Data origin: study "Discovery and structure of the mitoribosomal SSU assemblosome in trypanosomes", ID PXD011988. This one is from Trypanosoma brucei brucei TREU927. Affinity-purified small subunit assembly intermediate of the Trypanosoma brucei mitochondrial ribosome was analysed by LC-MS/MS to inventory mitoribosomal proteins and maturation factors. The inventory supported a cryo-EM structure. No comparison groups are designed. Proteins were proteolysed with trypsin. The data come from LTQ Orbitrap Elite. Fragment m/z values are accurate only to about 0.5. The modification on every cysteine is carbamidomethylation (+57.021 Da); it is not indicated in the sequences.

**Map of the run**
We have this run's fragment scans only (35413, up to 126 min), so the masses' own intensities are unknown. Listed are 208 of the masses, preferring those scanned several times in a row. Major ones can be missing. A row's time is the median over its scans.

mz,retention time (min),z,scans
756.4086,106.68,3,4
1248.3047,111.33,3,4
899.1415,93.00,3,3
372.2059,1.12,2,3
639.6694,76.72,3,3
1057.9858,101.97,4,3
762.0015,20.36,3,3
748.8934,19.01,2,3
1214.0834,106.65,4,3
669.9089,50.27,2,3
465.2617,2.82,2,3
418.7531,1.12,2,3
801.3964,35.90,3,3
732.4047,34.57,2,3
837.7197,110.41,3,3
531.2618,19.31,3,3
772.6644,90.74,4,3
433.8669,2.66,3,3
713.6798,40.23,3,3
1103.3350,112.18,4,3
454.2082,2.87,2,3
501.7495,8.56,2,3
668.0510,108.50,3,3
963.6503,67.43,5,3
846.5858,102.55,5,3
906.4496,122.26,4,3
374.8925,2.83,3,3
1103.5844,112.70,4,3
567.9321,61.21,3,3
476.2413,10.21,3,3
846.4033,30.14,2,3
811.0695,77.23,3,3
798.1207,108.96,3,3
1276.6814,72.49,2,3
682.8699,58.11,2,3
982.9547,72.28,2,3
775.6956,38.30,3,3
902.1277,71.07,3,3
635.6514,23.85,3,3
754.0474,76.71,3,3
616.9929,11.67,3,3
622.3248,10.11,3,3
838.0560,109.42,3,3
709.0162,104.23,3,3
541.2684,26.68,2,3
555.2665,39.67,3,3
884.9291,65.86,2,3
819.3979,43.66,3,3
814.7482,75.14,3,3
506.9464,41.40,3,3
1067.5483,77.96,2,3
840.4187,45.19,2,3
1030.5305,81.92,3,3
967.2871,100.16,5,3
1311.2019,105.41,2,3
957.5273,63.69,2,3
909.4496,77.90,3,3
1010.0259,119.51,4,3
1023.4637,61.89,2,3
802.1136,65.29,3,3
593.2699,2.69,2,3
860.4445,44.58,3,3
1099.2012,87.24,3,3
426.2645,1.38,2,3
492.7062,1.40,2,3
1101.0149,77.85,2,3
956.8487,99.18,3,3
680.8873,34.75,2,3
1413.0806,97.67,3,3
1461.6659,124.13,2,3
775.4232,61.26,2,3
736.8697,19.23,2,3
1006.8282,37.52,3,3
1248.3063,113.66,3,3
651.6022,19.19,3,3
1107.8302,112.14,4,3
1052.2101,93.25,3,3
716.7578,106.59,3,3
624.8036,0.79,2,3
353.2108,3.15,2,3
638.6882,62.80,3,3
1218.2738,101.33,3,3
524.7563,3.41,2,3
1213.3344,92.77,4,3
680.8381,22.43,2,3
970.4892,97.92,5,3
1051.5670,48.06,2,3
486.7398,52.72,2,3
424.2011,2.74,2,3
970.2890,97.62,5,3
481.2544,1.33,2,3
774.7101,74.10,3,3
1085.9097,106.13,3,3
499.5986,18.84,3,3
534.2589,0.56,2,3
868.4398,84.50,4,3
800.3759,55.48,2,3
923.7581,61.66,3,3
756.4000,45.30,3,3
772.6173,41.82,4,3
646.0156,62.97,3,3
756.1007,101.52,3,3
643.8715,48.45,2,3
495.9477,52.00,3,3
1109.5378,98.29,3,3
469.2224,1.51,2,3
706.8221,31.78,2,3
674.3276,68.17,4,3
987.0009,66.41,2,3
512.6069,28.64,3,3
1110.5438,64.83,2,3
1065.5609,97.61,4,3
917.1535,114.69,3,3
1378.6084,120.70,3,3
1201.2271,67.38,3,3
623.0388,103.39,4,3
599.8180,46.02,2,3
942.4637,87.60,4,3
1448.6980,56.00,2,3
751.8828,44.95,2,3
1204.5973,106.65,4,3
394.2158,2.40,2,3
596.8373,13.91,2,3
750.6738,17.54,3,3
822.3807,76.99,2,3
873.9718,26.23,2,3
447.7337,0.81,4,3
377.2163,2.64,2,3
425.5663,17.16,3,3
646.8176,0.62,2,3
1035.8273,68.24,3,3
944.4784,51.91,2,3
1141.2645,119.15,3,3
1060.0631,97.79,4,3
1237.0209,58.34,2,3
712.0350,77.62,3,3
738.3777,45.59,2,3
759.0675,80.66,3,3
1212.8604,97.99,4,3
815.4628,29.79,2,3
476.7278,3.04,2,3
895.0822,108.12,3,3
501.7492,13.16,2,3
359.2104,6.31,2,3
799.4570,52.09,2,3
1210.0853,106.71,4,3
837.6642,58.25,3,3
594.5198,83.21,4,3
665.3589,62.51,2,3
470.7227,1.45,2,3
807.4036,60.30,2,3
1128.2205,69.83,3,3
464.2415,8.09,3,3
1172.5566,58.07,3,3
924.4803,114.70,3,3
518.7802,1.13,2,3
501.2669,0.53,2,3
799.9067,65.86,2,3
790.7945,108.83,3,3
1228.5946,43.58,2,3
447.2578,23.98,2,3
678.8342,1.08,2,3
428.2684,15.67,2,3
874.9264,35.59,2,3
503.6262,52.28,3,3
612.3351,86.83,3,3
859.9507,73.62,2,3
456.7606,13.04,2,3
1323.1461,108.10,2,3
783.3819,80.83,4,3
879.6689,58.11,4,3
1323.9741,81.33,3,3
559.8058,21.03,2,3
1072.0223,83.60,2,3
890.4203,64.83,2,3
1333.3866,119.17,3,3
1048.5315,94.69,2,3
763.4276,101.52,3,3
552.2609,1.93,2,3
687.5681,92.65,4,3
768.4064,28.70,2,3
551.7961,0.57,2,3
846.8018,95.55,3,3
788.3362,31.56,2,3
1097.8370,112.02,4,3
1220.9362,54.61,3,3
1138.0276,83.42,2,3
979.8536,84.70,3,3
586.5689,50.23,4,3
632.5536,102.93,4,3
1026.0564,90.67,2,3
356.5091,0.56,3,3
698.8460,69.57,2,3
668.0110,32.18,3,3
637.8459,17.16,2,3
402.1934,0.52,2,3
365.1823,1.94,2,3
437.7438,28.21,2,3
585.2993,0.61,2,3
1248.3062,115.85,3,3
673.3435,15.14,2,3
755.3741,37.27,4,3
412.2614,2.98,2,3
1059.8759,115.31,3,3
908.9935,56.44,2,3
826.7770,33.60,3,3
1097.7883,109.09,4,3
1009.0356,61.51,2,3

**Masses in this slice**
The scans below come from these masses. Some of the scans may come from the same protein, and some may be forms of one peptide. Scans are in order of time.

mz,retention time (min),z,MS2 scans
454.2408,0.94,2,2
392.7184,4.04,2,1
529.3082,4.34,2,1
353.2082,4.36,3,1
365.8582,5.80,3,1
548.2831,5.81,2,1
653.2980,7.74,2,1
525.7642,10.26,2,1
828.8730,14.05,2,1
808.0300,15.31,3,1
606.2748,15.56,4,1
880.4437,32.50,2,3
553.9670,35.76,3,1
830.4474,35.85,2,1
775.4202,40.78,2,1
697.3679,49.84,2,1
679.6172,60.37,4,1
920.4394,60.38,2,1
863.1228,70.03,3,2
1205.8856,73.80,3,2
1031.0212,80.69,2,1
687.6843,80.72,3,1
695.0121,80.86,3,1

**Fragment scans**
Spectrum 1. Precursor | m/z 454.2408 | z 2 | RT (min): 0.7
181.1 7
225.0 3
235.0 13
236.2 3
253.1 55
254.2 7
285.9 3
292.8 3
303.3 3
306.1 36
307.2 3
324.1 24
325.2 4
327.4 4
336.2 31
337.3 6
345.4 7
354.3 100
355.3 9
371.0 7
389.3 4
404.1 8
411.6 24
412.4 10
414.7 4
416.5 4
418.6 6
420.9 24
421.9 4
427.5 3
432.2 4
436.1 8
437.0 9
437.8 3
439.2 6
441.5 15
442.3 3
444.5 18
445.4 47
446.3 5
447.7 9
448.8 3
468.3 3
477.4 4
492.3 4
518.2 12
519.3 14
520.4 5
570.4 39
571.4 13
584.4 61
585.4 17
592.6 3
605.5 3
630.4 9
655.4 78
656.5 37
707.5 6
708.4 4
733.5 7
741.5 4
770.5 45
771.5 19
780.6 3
Identified fragments:
303.3,y2+ +QR
584.4,y5+ +PAL
655.4,y6+ +A
770.5,y7+ +D
253.1,b2+ +HD
324.1,b3+ +A
492.3,b5+ +PA
733.5,b7+ +LQ
306.1,b3-H2O+
225.0,a2+
445.4,precursor-H2O++
585.4,y5+ 13C
656.5,y6+ 13C
771.5,y7+ 13C
Proposed sequence: HDAPALQR
Probability: 0.99

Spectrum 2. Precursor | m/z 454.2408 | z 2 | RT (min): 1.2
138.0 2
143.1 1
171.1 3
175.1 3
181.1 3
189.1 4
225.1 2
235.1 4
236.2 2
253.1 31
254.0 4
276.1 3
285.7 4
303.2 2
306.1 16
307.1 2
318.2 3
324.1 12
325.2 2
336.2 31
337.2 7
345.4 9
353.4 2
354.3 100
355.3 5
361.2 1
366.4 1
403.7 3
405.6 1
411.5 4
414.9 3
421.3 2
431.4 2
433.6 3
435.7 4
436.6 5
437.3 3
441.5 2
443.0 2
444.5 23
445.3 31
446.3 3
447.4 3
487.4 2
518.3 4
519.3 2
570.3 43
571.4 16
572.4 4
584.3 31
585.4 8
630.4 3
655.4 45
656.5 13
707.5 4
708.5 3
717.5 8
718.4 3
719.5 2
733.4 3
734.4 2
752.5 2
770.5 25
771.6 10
Same precursor as scan 1. Shared peaks include scan 1's b2+, b3+, b7+, y2+, y5+, y6+ and y7+.
Identified fragments:
175.1,y1+ +R
303.2,y2+ +Q
584.3,y5+ +PAL
655.4,y6+ +A
770.5,y7+ +D
253.1,b2+ +HD
324.1,b3+ +A
733.4,b7+
235.1,b2-H2O+
306.1,b3-H2O+
445.3,precursor-H2O++
585.4,y5+ 13C
656.5,y6+ 13C
734.4,b7+ 13C
771.6,y7+ 13C
Proposed sequence: HDAPALQR
Probability: 0.99

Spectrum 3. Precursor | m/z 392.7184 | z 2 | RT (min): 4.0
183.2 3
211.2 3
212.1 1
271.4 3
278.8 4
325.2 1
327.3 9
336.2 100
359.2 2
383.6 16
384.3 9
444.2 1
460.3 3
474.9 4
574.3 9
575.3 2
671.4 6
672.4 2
Identified fragments:
359.2,y3+ +SPR
460.3,y4+ +T
574.3,y5+ +N
671.4,y6+ +P
336.2,y6++
211.2,b2+ +IP
325.2,b3+ +N
278.8,y5-H2O++
327.3,y6-H2O++
183.2,a2+
383.6,precursor-H2O++
575.3,y5+ 13C
672.4,y6+ 13C
Proposed sequence: IPNTSPR
Probability: 0.99

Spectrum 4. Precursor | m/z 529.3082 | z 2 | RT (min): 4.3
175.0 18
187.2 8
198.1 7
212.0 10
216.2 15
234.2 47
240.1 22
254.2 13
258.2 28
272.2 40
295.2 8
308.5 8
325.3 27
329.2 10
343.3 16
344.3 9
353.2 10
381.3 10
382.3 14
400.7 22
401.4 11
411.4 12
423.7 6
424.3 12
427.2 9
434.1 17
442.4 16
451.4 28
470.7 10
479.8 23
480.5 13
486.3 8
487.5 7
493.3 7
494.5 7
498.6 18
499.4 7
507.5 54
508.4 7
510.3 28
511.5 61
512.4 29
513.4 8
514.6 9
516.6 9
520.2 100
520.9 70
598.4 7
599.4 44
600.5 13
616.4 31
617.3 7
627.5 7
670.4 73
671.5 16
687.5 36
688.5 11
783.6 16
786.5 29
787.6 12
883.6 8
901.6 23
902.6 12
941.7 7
Identified fragments:
175.0,y1+ +R
272.2,y2+ +P
616.4,y5+ +STR
687.5,y6+ +A
901.6,y8+ +TL
451.4,y8++
258.2,b3+ +VGT
442.4,b5+ +LA
786.5,b8+ +STR
254.2,y2-H2O+
598.4,y5-H2O+
599.4,y5-NH3+
670.4,y6-NH3+
941.7,y9-NH3+
240.1,b3-H2O+
353.2,b4-H2O+
424.3,b5-H2O+
343.3,a4+
883.6,b9+ or y8-H2O+
520.2,precursor-H2O++
600.5,y5-NH3+ 13C
617.3,y5+ 13C
671.5,y6-NH3+ 13C
688.5,y6+ 13C
787.6,b8+ 13C
902.6,y8+ 13C
Proposed sequence: VGTLASTRPR
Probability: 0.98

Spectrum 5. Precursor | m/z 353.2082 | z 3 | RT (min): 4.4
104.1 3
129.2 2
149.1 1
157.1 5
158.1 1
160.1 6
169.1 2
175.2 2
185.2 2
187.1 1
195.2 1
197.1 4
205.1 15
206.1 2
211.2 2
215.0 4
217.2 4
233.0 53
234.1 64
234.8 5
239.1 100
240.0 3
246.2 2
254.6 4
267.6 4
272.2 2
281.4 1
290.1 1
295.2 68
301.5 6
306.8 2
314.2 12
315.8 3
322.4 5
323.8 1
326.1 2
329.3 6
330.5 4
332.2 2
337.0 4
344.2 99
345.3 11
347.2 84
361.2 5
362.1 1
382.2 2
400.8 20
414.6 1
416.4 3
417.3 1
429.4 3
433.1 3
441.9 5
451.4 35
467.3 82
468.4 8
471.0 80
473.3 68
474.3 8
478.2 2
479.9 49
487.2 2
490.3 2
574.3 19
Identified fragments:
175.2,y1+ +R
344.2,y6++
400.8,y7++ +L
451.4,y8++ +T
479.9,y9++ +G
347.2,precursor-H2O+++
Proposed sequence: VGTLASTRPR
Probability: 0.95

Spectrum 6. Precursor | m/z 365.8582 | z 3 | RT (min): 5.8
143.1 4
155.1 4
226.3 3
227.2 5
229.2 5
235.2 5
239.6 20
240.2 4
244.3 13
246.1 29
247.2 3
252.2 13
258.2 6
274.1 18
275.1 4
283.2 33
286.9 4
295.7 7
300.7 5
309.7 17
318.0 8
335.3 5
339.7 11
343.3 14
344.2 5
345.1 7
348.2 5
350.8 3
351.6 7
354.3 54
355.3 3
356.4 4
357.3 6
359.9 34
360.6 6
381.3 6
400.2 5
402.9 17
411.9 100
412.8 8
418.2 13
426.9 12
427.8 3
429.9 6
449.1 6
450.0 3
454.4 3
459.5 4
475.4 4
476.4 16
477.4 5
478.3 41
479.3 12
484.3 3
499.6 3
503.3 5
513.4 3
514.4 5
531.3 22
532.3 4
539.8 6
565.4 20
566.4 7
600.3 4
Identified fragments:
244.3,y2+ +PK
381.3,y3+ +H
478.3,y4+ +P
565.4,y5+ +S
283.2,y5++
339.7,y6++ +I
411.9,y8++ +SG
274.1,b2+ +CL
418.2,b4+ +SG
531.3,b5+ +I
309.7,b6++ +S
426.9,b8++ +PH
402.9,y8-H2O++
400.2,b4-H2O+
246.1,a2+ or y7+++
359.9,precursor-H2O+++
479.3,y4+ 13C
532.3,b5+ 13C
566.4,y5+ 13C
Proposed sequence: CLSGISPHPK
Probability: 0.99

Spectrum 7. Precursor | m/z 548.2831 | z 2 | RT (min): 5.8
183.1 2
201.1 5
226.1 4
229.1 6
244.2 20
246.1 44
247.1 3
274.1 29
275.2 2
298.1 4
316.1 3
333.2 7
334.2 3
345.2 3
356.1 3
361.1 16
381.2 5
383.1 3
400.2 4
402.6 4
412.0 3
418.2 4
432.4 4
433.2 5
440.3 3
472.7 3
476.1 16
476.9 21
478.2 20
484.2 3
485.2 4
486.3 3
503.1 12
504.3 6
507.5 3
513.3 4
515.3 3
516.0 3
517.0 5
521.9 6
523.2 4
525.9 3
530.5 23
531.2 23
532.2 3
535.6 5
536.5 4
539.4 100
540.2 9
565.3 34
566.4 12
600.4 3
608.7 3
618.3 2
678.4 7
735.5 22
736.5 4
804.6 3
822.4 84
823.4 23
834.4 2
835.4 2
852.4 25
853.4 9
The same neutral mass as scan 6, at another charge and at about the same time. The peaks in common include that scan's b2+, b4+, y2+, y3+, y4+ and y5+.
Identified fragments:
244.2,y2+ +PK
381.2,y3+ +H
478.2,y4+ +P
565.3,y5+ +S
678.4,y6+ +I
735.5,y7+ +G
822.4,y8+ +S
274.1,b2+ +CL
361.1,b3+ +S
418.2,b4+ +G
618.3,b6+ +IS
852.4,b8+ +PH
226.1,y2-H2O+
400.2,b4-H2O+
513.3,b5-H2O+
834.4,b8-H2O+
246.1,a2+
333.2,a3+
539.4,precursor-H2O++
566.4,y5+ 13C
736.5,y7+ 13C
823.4,y8+ 13C
853.4,b8+ 13C
Proposed sequence: CLSGISPHPK
Probability: 0.99

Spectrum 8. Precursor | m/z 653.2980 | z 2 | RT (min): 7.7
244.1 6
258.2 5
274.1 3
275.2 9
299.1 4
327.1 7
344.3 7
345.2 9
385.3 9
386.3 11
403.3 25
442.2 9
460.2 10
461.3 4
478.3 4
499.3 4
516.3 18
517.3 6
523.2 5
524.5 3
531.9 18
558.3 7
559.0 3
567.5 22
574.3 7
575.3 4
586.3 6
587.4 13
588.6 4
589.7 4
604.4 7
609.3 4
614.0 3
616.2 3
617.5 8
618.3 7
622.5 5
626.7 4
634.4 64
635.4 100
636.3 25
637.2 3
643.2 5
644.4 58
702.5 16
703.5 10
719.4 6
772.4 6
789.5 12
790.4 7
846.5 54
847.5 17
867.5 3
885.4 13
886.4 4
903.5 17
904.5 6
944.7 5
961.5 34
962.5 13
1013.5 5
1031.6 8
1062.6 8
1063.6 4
Identified fragments:
275.2,y2+ +QK
403.3,y3+ +Q
516.3,y4+ +L
587.4,y5+ +A
702.5,y6+ +D
789.5,y7+ +S
846.5,y8+ +G
961.5,y9+ +D
1062.6,y10+ +T
531.9,y10++
567.5,y11++ +A
244.1,b3+ +GDA
345.2,b4+ +T
460.2,b5+ +D
604.4,b7+ +GS
719.4,b8+ +D
903.5,b10+ +AL
1031.6,b11+ +Q
258.2,y2-NH3+
385.3,y3-H2O+
327.1,b4-H2O+
442.2,b5-H2O+
586.3,b7-H2O+
885.4,b10-H2O+
1013.5,b11-H2O+
386.3,y3-NH3+ or y7-H2O++
644.4,precursor-H2O++
461.3,b5+ 13C
703.5,y6+ 13C
847.5,y8+ 13C
886.4,b10-H2O+ 13C
904.5,b10+ 13C
962.5,y9+ 13C
1063.6,y10+ 13C
Proposed sequence: GDATDGSDALQQK
Probability: 0.99

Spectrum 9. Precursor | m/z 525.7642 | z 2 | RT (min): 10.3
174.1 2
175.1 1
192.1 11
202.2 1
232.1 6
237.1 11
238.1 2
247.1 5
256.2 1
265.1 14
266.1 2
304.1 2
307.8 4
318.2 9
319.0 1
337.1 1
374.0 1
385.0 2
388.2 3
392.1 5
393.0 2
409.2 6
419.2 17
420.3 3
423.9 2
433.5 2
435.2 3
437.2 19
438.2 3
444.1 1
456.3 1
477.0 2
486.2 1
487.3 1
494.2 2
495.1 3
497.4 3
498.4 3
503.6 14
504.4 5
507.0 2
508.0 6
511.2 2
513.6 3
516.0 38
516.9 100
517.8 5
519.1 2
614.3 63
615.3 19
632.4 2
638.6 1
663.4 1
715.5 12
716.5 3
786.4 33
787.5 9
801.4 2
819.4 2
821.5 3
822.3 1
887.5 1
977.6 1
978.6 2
Identified fragments:
232.1,y2+ +GR
388.2,y4+ +GV
614.3,y6+ +PE
307.8,y6++
715.5,y7+ +T
786.4,y8+ +A
265.1,b2+ +YT
437.2,b4+ +AT
435.2,y9-H2O++
247.1,b2-H2O+
318.2,b3-H2O+
419.2,b4-H2O+
801.4,b8-H2O+
237.1,a2+
409.2,a4+
516.9,precursor-H2O++
420.3,b4-H2O+ 13C
438.2,b4+ 13C
615.3,y6+ 13C
716.5,y7+ 13C
787.5,y8+ 13C
Proposed sequence: YTATPEGVGR
Probability: 0.99

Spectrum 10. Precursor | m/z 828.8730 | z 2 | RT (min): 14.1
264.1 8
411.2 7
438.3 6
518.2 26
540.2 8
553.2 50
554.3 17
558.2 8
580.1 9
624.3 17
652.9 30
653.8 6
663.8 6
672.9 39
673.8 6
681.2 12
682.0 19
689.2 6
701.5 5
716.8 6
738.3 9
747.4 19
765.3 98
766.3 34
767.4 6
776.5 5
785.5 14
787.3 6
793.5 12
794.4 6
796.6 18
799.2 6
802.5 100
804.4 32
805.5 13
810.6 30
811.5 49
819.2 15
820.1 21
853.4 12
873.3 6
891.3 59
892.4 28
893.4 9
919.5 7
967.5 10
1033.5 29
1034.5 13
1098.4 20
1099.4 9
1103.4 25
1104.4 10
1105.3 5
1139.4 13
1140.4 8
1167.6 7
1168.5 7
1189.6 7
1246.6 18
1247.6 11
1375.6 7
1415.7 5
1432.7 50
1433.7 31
Identified fragments:
518.2,y4+
747.4,y6+ +ND
804.4,y7+ +G
919.5,y8+ +D
1033.5,y9+ +N
1189.6,y11+ +GV
1246.6,y12+ +G
1375.6,y13+ +E
1432.7,y14+ +G
716.8,y14++
785.5,y15++ +H
411.2,b4+
624.3,b7+ +GGV
738.3,b8+ +N
853.4,b9+ +D
1139.4,b12+ +GND
787.3,y7-NH3+
1415.7,y14-NH3+
776.5,y15-H2O++
264.1,b3-H2O+
820.1,precursor-H2O++
805.5,y7+ 13C
1034.5,y9+ 13C
1140.4,b12+ 13C
1247.6,y12+ 13C
1433.7,y14+ 13C
Proposed sequence: SHGEGGVNDGNDMVLR
Probability: 0.99

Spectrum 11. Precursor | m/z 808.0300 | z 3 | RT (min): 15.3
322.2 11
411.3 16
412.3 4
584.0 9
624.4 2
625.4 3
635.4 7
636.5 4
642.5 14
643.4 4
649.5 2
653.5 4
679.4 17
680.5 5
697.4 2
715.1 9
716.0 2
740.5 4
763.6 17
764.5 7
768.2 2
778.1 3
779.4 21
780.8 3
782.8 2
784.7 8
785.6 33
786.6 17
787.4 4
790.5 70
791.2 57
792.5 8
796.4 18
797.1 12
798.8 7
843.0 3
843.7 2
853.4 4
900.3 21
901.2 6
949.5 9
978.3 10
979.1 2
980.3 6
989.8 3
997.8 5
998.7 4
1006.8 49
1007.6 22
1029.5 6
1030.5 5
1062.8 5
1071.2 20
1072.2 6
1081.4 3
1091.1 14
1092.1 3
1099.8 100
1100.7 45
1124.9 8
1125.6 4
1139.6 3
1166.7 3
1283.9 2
Relative to scan 10, this peptide measures about 765.34 Da heavier. Recurring here: scan 10's b7+ and b9+. Shifted by that mass, divided by the ion's charge: that scan's y14++ to 1099.8 (y20++ here).
Identified fragments:
411.3,y3+ +VHR
642.5,y10++
785.6,y13++ +GND
843.0,y14++ +D
900.3,y15++ +N
978.3,y17++ +GV
1071.2,y19++ +EG
1099.8,y20++ +G
779.4,y21+++ +H
624.4,b7+
853.4,b9+ +ND
1124.9,b21++
1006.8,y18++ or b19++
412.3,y3+ 13C
Proposed sequence: SHGEGGVNDGNDMVLREEDVHR
Probability: 0.99

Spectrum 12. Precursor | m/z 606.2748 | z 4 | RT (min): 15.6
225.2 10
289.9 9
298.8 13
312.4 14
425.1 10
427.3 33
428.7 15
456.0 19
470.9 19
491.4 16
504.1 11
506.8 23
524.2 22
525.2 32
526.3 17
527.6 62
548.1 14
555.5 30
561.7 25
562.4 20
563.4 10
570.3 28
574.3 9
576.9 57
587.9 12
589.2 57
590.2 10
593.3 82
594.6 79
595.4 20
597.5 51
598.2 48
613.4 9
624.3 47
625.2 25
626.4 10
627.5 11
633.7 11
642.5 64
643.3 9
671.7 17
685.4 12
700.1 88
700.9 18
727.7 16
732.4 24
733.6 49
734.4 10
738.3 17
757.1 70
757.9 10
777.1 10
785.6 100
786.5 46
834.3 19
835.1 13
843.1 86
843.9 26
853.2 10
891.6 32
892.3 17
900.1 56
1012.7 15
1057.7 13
The same neutral mass as scan 11, in a different charge state and at about the same time. The peaks in common include that scan's b7+, b9+, y10++, y13++, y14++ and y15++.
Identified fragments:
470.9,y7++
527.6,y8++ +L
576.9,y9++ +V
642.5,y10++ +M
700.1,y11++ +D
757.1,y12++ +N
785.6,y13++ +G
524.2,y13+++
843.1,y14++ +D
900.1,y15++ +N
733.6,y20+++
225.2,b2+ +SH
525.2,b6+
624.3,b7+ +V
738.3,b8+ +N
853.2,b9+ +D
427.3,b9++
456.0,b10++ +G
570.3,b12++ +ND
685.4,b14++ +MV
892.3,b10-H2O+
625.2,b7+ 13C
Proposed sequence: SHGEGGVNDGNDMVLREEDVHR
Probability: 0.99

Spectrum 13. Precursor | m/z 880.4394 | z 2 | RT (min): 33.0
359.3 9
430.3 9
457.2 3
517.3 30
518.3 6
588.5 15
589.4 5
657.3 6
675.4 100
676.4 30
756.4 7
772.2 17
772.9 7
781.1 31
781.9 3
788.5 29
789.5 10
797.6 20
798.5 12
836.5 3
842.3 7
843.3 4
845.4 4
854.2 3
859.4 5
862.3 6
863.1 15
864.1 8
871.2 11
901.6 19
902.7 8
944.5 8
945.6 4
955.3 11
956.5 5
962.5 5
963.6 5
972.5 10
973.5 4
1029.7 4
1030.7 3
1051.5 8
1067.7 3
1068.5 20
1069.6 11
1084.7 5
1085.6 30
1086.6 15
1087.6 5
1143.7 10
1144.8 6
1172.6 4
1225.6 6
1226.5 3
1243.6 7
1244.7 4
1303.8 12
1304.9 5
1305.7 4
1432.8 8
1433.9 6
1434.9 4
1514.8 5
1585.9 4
Identified fragments:
359.3,y3+ +LAR
430.3,y4+ +A
517.3,y5+ +S
588.5,y6+ +A
675.4,y7+ +S
788.5,y8+ +I
901.6,y9+ +L
1029.7,y10+ +Q
1143.7,y11+ +N
1303.8,y12+ +C
1432.8,y13+ +E
781.1,y14++ +Q
457.2,b4+
859.4,b7+ +CNQ
972.5,b8+ +L
1085.6,b9+ +I
1172.6,b10+ +S
1243.6,b11+ +A
1514.8,b14+ +SAL
1585.9,b15+ +A
657.3,y7-H2O+
772.2,y14-H2O++
842.3,b7-NH3+
1067.7,b9-H2O+
1068.5,b9-NH3+
1225.6,b11-H2O+
944.5,a8+
518.3,y5+ 13C
676.4,y7+ 13C
789.5,y8+ 13C
843.3,b7-NH3+ 13C
902.7,y9+ 13C
973.5,b8+ 13C
1030.7,y10+ 13C
1069.6,b9-NH3+ 13C
1086.6,b9+ 13C
1144.8,y11+ 13C
1244.7,b11+ 13C
1304.9,y12+ 13C
1433.9,y13+ 13C
Proposed sequence: AQQECNQLISASALAR
Probability: 0.99

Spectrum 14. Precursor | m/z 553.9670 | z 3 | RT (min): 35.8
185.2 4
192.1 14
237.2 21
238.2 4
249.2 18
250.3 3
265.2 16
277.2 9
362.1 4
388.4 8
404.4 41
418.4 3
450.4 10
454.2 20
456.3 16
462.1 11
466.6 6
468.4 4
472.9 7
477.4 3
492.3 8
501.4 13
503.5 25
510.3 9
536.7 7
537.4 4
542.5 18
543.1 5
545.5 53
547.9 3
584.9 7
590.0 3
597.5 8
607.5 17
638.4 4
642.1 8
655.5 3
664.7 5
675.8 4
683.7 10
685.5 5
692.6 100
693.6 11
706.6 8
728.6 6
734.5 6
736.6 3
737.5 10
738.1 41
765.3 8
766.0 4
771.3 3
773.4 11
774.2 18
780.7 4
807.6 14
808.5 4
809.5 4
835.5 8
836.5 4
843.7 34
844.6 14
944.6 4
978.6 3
Identified fragments:
468.4,y4+
597.5,y5+ +E
807.6,y7+ +PL
404.4,y7++
454.2,y8++ +V
503.5,y9++ +V
584.9,y10++ +Y
642.1,y11++ +N
692.6,y12++ +T
462.1,y12+++
774.2,y13++ +Y
277.2,b2+ +LY
492.3,b4+ +TN
655.5,b5+ +Y
835.5,b7-H2O+
249.2,a2+
808.5,y7+ 13C
836.5,b7-H2O+ 13C
Proposed sequence: LYTNYVVPLEGHVR
Probability: 0.99

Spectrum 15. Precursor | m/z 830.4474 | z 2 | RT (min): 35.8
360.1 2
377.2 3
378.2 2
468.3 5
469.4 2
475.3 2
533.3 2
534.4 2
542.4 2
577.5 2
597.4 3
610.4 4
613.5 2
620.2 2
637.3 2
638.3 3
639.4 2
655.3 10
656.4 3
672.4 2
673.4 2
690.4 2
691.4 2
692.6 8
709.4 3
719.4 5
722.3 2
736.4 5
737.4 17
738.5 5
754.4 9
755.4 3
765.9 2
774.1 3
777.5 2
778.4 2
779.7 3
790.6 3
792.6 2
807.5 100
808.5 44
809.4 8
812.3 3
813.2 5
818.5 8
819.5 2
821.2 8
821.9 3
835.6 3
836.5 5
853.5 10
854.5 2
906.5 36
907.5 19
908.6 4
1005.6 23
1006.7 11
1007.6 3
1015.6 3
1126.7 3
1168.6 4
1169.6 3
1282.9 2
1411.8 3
Same neutral mass as scan 14, at another charge and at about the same time. The peaks in common include scan 14's b5+, y4+, y5+, y7+ and y13++.
Identified fragments:
468.3,y4+
597.4,y5+ +E
807.5,y7+ +PL
906.5,y8+ +V
1005.6,y9+ +V
1168.6,y10+ +Y
774.1,y13++ +YTN
378.2,b3+ +LYT
655.3,b5+ +NY
754.4,b6+ +V
853.5,b7+ +V
637.3,b5-H2O+
638.3,b5-NH3+
736.4,b6-H2O+
737.4,b6-NH3+
835.6,b7-H2O+
836.5,b7-NH3+
469.4,y4+ 13C
656.4,b5+ 13C
738.5,b6-NH3+ 13C
755.4,b6+ 13C
808.5,y7+ 13C
854.5,b7+ 13C
907.5,y8+ 13C
1006.7,y9+ 13C
1169.6,y10+ 13C
Proposed sequence: LYTNYVVPLEGHVR
Probability: 0.99

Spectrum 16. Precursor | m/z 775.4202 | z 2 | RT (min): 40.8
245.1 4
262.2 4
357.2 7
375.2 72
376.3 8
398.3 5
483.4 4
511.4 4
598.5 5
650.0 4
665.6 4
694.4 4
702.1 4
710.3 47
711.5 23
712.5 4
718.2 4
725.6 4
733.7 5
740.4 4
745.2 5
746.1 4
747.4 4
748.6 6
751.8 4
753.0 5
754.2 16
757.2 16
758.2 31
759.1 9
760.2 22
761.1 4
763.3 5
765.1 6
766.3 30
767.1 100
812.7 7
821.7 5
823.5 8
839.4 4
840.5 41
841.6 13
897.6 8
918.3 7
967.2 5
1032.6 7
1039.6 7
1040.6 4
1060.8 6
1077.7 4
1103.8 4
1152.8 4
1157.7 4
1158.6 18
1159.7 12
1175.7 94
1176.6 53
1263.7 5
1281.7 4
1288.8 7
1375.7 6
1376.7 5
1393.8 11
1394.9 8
Identified fragments:
262.2,y2+ +SR
375.2,y3+ +I
710.3,y6+ +GYD
839.4,y7+ +E
1039.6,y9+ +SL
1393.8,y12+ +LQL
398.3,b3+ +RLQ
511.4,b4+ +L
598.5,b5+ +S
840.5,b7+ +LE
897.6,b8+ +G
1175.7,b10+ +YD
1288.8,b11+ +I
245.1,y2-NH3+
357.2,y3-H2O+
1263.7,y11-NH3+
694.4,b6-NH3+
823.5,b7-NH3+
1157.7,b10-H2O+
1158.6,b10-NH3+
483.4,a4+
766.3,precursor-H2O++
376.3,y3+ 13C
841.6,b7+ 13C
1040.6,y9+ 13C
1159.7,b10-NH3+ 13C
1176.6,b10+ 13C
1394.9,y12+ 13C
Proposed sequence: RLQLSLEGYDISR
Probability: 0.99

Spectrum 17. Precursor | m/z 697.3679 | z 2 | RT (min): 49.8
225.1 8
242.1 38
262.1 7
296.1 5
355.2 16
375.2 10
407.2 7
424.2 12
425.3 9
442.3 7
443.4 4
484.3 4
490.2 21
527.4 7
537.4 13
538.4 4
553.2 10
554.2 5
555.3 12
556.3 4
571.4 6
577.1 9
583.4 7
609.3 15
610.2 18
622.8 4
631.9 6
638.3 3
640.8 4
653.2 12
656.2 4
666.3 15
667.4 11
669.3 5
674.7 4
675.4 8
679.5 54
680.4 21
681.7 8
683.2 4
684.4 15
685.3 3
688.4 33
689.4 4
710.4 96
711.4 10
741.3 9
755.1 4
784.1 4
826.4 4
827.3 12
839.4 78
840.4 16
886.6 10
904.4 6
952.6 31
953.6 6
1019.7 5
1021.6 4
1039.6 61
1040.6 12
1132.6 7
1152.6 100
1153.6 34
Compared with scan 16, the neutral mass is about 156.10 Da lighter. The peaks in common include that scan's y2+, y3+, y6+, y7+ and y9+. Moved by the same mass: that scan's b3+ to 242.1 (b2+ here), b4+ to 355.2 (b3+ here), b5+ to 442.3 (b4+ here), b7+ to 684.4 (b6+ here), b8+ to 741.3 (b7+ here).
Identified fragments:
262.1,y2+ +SR
375.2,y3+ +I
490.2,y4+ +D
653.2,y5+ +Y
710.4,y6+ +G
839.4,y7+ +E
952.6,y8+ +L
1039.6,y9+ +S
1152.6,y10+ +L
577.1,y10++
640.8,y11++ +Q
242.1,b2+ +LQ
355.2,b3+ +L
442.3,b4+ +S
555.3,b5+ +L
684.4,b6+ +E
741.3,b7+ +G
904.4,b8+ +Y
1019.7,b9+ +D
1132.6,b10+ +I
1021.6,y9-H2O+
225.1,b2-NH3+
424.2,b4-H2O+
537.4,b5-H2O+
666.3,b6-H2O+
886.6,b8-H2O+
527.4,a5+
688.4,precursor-H2O++
556.3,b5+ 13C
685.3,b6+ 13C
711.4,y6+ 13C
840.4,y7+ 13C
953.6,y8+ 13C
1040.6,y9+ 13C
1153.6,y10+ 13C
Proposed sequence: LQLSLEGYDISR
Probability: 0.99

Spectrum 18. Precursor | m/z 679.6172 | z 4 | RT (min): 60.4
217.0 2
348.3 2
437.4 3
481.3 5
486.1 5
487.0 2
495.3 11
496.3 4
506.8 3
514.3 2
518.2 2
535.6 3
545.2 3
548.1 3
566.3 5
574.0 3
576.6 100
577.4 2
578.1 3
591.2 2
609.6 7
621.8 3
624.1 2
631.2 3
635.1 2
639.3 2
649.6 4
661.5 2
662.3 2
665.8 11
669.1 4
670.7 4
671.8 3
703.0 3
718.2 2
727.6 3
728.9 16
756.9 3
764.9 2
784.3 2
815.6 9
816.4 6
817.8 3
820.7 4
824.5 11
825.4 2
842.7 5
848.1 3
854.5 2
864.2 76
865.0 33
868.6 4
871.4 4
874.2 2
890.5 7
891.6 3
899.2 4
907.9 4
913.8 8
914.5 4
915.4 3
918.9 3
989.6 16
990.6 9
Identified fragments:
815.6,y15++
864.2,y16++ +P
576.6,y16+++
913.8,y17++ +V
649.6,b6+
890.5,b8+ +LQ
989.6,b9+ +V
495.3,b9++
756.9,b14++
891.6,b8+ 13C
990.6,b9+ 13C
Proposed sequence: LVHDPSLQVPPELSACVEAVASLRK
Probability: 0.90

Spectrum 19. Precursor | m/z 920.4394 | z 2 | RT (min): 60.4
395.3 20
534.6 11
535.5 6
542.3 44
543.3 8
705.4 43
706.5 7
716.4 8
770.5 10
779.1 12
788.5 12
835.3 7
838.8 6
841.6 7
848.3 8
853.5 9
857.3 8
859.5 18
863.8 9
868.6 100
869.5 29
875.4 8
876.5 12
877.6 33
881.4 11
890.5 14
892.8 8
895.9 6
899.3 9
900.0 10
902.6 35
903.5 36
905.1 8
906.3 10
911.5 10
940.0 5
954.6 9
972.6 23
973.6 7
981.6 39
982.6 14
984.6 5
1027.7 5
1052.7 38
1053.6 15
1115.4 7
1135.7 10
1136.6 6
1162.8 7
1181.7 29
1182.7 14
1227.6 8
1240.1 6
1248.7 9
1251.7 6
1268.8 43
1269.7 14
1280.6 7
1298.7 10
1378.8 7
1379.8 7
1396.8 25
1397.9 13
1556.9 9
Identified fragments:
395.3,y3+ +YGR
542.3,y4+ +F
705.4,y5+ +Y
868.6,y6+ +Y
981.6,y7+ +I
1052.7,y8+ +A
1181.7,y9+ +E
1268.8,y10+ +S
1396.8,y11+ +Q
1556.9,y12+ +C
779.1,y12++
788.5,b7+
859.5,b8+ +A
972.6,b9+ +I
1135.7,b10+ +Y
1298.7,b11+ +Y
1251.7,y10-NH3+
1378.8,y11-H2O+
1379.8,y11-NH3+
770.5,b7-H2O+
841.6,b8-H2O+
954.6,b9-H2O+
1280.6,b11-H2O+
911.5,precursor-H2O++
543.3,y4+ 13C
706.5,y5+ 13C
869.5,y6+ 13C
973.6,b9+ 13C
982.6,y7+ 13C
1053.6,y8+ 13C
1136.6,b10+ 13C
1182.7,y9+ 13C
1269.7,y10+ 13C
1397.9,y11+ 13C
Proposed sequence: LGLCQSEAIYYFYGR
Probability: 0.99

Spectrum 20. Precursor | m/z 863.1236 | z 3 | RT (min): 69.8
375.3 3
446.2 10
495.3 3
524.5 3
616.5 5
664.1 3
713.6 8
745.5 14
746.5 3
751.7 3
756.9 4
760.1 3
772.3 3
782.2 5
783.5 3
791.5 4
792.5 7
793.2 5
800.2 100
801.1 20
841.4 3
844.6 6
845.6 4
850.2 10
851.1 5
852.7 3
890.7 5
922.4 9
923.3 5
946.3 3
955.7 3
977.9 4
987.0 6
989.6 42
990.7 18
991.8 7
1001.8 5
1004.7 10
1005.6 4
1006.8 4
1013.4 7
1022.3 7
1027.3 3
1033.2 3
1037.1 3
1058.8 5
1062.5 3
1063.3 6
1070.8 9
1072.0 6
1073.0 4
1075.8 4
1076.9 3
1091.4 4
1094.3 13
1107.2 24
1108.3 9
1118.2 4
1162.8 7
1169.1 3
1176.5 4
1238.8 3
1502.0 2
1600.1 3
Compared with scan 18, the neutral mass is about 128.09 Da lighter. Shared peaks include that scan's b8+ and b9+. Shifted by that mass, divided by the ion's charge: scan 18's y15++ to 751.7 (y14++ here), y16++ to 800.2 (y15++ here).
Identified fragments:
375.3,y3+ +SLR
446.2,y4+ +A
616.5,y6+ +AV
745.5,y7+ +E
844.6,y8+ +V
1004.7,y9+ +C
1075.8,y10+ +A
1162.8,y11+ +S
1502.0,y14+ +PEL
751.7,y14++
800.2,y15++ +P
890.7,b8+
989.6,b9+ +V
713.6,b13++
922.4,b17++
1022.3,b19++ +EA
1107.2,b21++ +VA
746.5,y7+ 13C
990.7,b9+ 13C
1005.6,y9+ 13C
1076.9,y10+ 13C
Proposed sequence: LVHDPSLQVPPELSACVEAVASLR
Probability: 0.99

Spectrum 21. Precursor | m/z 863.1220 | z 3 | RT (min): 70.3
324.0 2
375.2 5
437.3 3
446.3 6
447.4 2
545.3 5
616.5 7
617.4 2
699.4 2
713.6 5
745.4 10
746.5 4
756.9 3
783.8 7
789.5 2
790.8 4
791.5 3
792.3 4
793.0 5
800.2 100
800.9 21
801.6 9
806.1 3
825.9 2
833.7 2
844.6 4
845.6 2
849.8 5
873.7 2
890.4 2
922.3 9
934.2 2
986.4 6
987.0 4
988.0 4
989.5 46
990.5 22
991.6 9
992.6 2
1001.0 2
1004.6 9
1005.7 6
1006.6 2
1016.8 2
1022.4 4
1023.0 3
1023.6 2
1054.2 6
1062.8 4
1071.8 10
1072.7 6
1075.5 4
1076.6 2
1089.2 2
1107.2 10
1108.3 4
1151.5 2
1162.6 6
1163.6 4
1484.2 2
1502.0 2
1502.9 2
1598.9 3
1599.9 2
The same precursor as scan 20. Recurring here: scan 20's y4+, y6+, y7+, y8+, y9+, y10+, y11+ and y15++.
Identified fragments:
375.2,y3+ +SLR
446.3,y4+ +A
545.3,y5+ +V
616.5,y6+ +A
745.4,y7+ +E
844.6,y8+ +V
1004.6,y9+ +C
1075.5,y10+ +A
1162.6,y11+ +S
1598.9,y15+
800.2,y15++
890.4,b8+
989.5,b9+ +V
713.6,b13++
756.9,b14++ +S
922.3,b17++ +ACV
1071.8,b20++ +EAV
1107.2,b21++ +A
447.4,y4+ 13C
617.4,y6+ 13C
746.5,y7+ 13C
845.6,y8+ 13C
990.5,b9+ 13C
1005.7,y9+ 13C
1076.6,y10+ 13C
1163.6,y11+ 13C
1599.9,y15+ 13C
Proposed sequence: LVHDPSLQVPPELSACVEAVASLR
Probability: 0.99

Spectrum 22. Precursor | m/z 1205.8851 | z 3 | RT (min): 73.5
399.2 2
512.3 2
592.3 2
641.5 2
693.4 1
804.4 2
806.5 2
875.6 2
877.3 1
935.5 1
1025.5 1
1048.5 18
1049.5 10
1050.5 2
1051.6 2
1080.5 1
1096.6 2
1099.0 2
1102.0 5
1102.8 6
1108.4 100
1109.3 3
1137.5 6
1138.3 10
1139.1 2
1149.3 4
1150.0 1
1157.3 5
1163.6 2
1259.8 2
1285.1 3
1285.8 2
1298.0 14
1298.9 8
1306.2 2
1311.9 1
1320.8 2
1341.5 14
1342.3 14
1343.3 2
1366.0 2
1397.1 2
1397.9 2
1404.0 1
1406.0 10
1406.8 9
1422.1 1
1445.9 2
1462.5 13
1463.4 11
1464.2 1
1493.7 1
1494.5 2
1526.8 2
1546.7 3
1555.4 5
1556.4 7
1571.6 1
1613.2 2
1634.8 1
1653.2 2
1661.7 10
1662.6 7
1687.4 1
Identified fragments:
1048.5,y8+
1163.6,y9+ +D
1149.3,y19++
1298.0,y22++ +PTV
1341.5,y23++ +S
1406.0,y24++ +E
1462.5,y25++ +L
1555.4,y27++ +GE
1613.2,y28++ +D
1661.7,y29++ +P
806.5,b7+
1285.1,b23++
1397.9,b25-H2O++
1049.5,y8+ 13C
Proposed sequence: FFPDGELESPTVTFAVQSHSYLDPFPDCEQR
Probability: 0.90

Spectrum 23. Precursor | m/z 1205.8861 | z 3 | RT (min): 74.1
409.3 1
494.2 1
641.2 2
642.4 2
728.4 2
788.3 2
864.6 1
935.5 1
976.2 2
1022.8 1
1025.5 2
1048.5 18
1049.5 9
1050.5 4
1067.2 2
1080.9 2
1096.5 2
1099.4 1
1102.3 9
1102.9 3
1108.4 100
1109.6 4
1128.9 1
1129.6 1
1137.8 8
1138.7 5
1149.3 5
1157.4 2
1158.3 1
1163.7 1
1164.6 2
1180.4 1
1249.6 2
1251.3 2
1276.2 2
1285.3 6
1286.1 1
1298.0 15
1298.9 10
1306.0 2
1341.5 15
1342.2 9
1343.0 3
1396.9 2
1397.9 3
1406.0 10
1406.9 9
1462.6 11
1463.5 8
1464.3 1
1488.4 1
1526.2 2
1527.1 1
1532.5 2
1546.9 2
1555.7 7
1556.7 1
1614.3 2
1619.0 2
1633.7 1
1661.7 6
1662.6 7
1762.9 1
The same precursor as scan 22. The peaks in common include that scan's y8+, y19++, y22++, y23++, y24++, y25++, y27++ and y29++.
Identified fragments:
1048.5,y8+
1149.3,y19++
1298.0,y22++ +PTV
1341.5,y23++ +S
1406.0,y24++ +E
1462.6,y25++ +L
1555.7,y27++ +GE
1661.7,y29++ +PD
1396.9,y24-H2O++
1397.9,b25-H2O++
1102.3,y29-H2O+++ or y29-NH3+++
1049.5,y8+ 13C
Proposed sequence: FFPDGELESPTVTFAVQSHSYLDPFPDCEQR
Probability: 0.90

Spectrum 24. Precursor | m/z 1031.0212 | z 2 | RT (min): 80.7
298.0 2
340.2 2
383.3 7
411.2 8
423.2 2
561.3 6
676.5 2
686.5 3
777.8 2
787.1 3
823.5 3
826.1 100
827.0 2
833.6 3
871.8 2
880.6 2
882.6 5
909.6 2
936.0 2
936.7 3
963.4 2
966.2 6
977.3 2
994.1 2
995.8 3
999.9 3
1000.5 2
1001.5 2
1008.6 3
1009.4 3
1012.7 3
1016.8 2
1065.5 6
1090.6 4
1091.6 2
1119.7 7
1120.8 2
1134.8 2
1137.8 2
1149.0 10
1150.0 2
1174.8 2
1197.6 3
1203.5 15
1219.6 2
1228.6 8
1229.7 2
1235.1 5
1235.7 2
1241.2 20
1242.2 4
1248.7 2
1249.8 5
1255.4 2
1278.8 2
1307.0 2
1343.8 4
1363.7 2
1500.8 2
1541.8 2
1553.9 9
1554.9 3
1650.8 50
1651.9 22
Identified fragments:
561.3,y4+
676.5,y5+ +D
823.5,y6+ +F
936.7,y7+ +I
1065.5,y8+ +E
1228.6,y9+ +Y
1343.8,y10+ +D
1553.9,y12+ +PI
1650.8,y13+ +P
826.1,y13++
882.6,y14++ +I
298.0,b3+ +APE
411.2,b4+ +I
833.6,b8+
1500.8,b13+
383.3,a4+
1229.7,y9+ 13C
1554.9,y12+ 13C
1651.9,y13+ 13C
Proposed sequence: APEIPPIDYEIFDLCLR
Probability: 0.99

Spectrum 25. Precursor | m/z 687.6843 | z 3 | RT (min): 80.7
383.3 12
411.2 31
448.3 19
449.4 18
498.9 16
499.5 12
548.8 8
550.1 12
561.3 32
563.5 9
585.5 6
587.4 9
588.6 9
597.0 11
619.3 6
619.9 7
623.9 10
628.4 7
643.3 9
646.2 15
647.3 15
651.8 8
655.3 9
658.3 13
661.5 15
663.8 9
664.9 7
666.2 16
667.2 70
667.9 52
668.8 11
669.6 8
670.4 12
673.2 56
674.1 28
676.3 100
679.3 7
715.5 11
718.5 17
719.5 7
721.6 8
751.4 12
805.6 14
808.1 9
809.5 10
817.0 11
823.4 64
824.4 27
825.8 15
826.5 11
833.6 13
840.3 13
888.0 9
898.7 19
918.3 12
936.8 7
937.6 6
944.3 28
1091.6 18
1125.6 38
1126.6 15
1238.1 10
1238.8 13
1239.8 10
The same neutral mass as scan 24, in a different charge state and at about the same time. The peaks in common include scan 24's b4+, b8+, y4+, y5+, y6+ and y13++.
Identified fragments:
448.3,y3+ +CLR
561.3,y4+ +L
676.3,y5+ +D
823.4,y6+ +F
825.8,y13++
411.2,b4+
718.5,b7+ +PPI
833.6,b8+ +D
498.9,b9++ +Y
1125.6,b10+ +E
563.5,b10++
1238.8,b11+ +I
619.9,b11++
944.3,b16++
587.4,b6-H2O+
383.3,a4+
719.5,b7+ 13C
824.4,y6+ 13C
1126.6,b10+ 13C
1239.8,b11+ 13C
Proposed sequence: APEIPPIDYEIFDLCLR
Probability: 0.99

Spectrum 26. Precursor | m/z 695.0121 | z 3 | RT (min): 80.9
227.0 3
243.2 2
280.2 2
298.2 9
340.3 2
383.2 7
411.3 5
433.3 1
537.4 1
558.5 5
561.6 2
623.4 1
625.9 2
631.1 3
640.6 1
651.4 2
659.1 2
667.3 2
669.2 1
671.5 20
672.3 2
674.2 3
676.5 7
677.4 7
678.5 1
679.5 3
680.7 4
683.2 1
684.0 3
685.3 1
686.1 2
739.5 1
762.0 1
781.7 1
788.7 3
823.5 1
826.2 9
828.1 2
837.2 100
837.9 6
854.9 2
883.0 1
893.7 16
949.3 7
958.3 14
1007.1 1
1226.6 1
Against scan 25, this peptide measures about 21.98 Da heavier. Recurring here: scan 25's b4+, y4+ and y5+. Moved by the same mass, divided by the ion's charge: scan 25's b11++ to 631.1, y13++ to 837.2.
Identified fragments:
561.6,y4+
676.5,y5+ +D
788.7,y12++
837.2,y13++ +P
893.7,y14++ +I
958.3,y15++ +E
298.2,b3+ +APE
411.3,b4+ +I
631.1,b11++
383.2,a4+
Proposed sequence: APEIPPIDYEIFDLCLR, carrying a sodium ion in place of a proton (+21.982 Da) at an undetermined site
Probability: 0.90

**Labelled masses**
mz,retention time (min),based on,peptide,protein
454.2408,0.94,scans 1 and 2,HDAPALQR,Tb05.1P6.140
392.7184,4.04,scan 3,IPNTSPR,Tb05.1P6.140
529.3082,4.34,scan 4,VGTLASTRPR,Tb05.1P6.140
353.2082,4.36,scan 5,VGTLASTRPR,Tb05.1P6.140
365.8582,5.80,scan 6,CLSGISPHPK,Tb05.1P6.140
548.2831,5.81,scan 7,CLSGISPHPK,Tb05.1P6.140
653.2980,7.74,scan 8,GDATDGSDALQQK,Tb05.1P6.140
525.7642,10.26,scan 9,YTATPEGVGR,Tb05.1P6.140
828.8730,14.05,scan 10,SHGEGGVNDGNDMVLR,Tb05.1P6.140
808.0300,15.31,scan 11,SHGEGGVNDGNDMVLREEDVHR,Tb05.1P6.140
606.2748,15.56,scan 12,SHGEGGVNDGNDMVLREEDVHR,Tb05.1P6.140
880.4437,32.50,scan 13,AQQECNQLISASALAR,Tb05.1P6.140
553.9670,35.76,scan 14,LYTNYVVPLEGHVR,Tb05.1P6.140
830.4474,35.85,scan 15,LYTNYVVPLEGHVR,Tb05.1P6.140
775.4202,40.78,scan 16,RLQLSLEGYDISR,Tb05.1P6.140
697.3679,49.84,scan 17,LQLSLEGYDISR,Tb05.1P6.140
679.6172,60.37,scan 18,LVHDPSLQVPPELSACVEAVASLRK,Tb05.1P6.140
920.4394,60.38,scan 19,LGLCQSEAIYYFYGR,Tb05.1P6.140
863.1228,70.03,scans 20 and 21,LVHDPSLQVPPELSACVEAVASLR,Tb05.1P6.140
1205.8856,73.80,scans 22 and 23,FFPDGELESPTVTFAVQSHSYLDPFPDCEQR,Tb05.1P6.140
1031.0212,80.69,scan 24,APEIPPIDYEIFDLCLR,Tb05.1P6.140
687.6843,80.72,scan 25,APEIPPIDYEIFDLCLR,Tb05.1P6.140
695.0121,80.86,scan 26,APEIPPIDYEIFDLCLR with a sodium ion in place of a proton (+21.982 Da); the site is not settled,Tb05.1P6.140

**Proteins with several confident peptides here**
- Scans 1, 2, 3, 4, 5, 6, 7, 8, 9, 10, 11, 12, 13, 14, 15, 16, 17, 18, 19, 20, 21, 22, 23, 24, 25 and 26: 17 peptides of Uncharacterized protein (Tb05.1P6.140, Q57ZS6). These scans cover residues 237-280, 302-311, 389-402, 407-429, 464-473, 496-558, 575-596 and 600-624 of its 634 residues.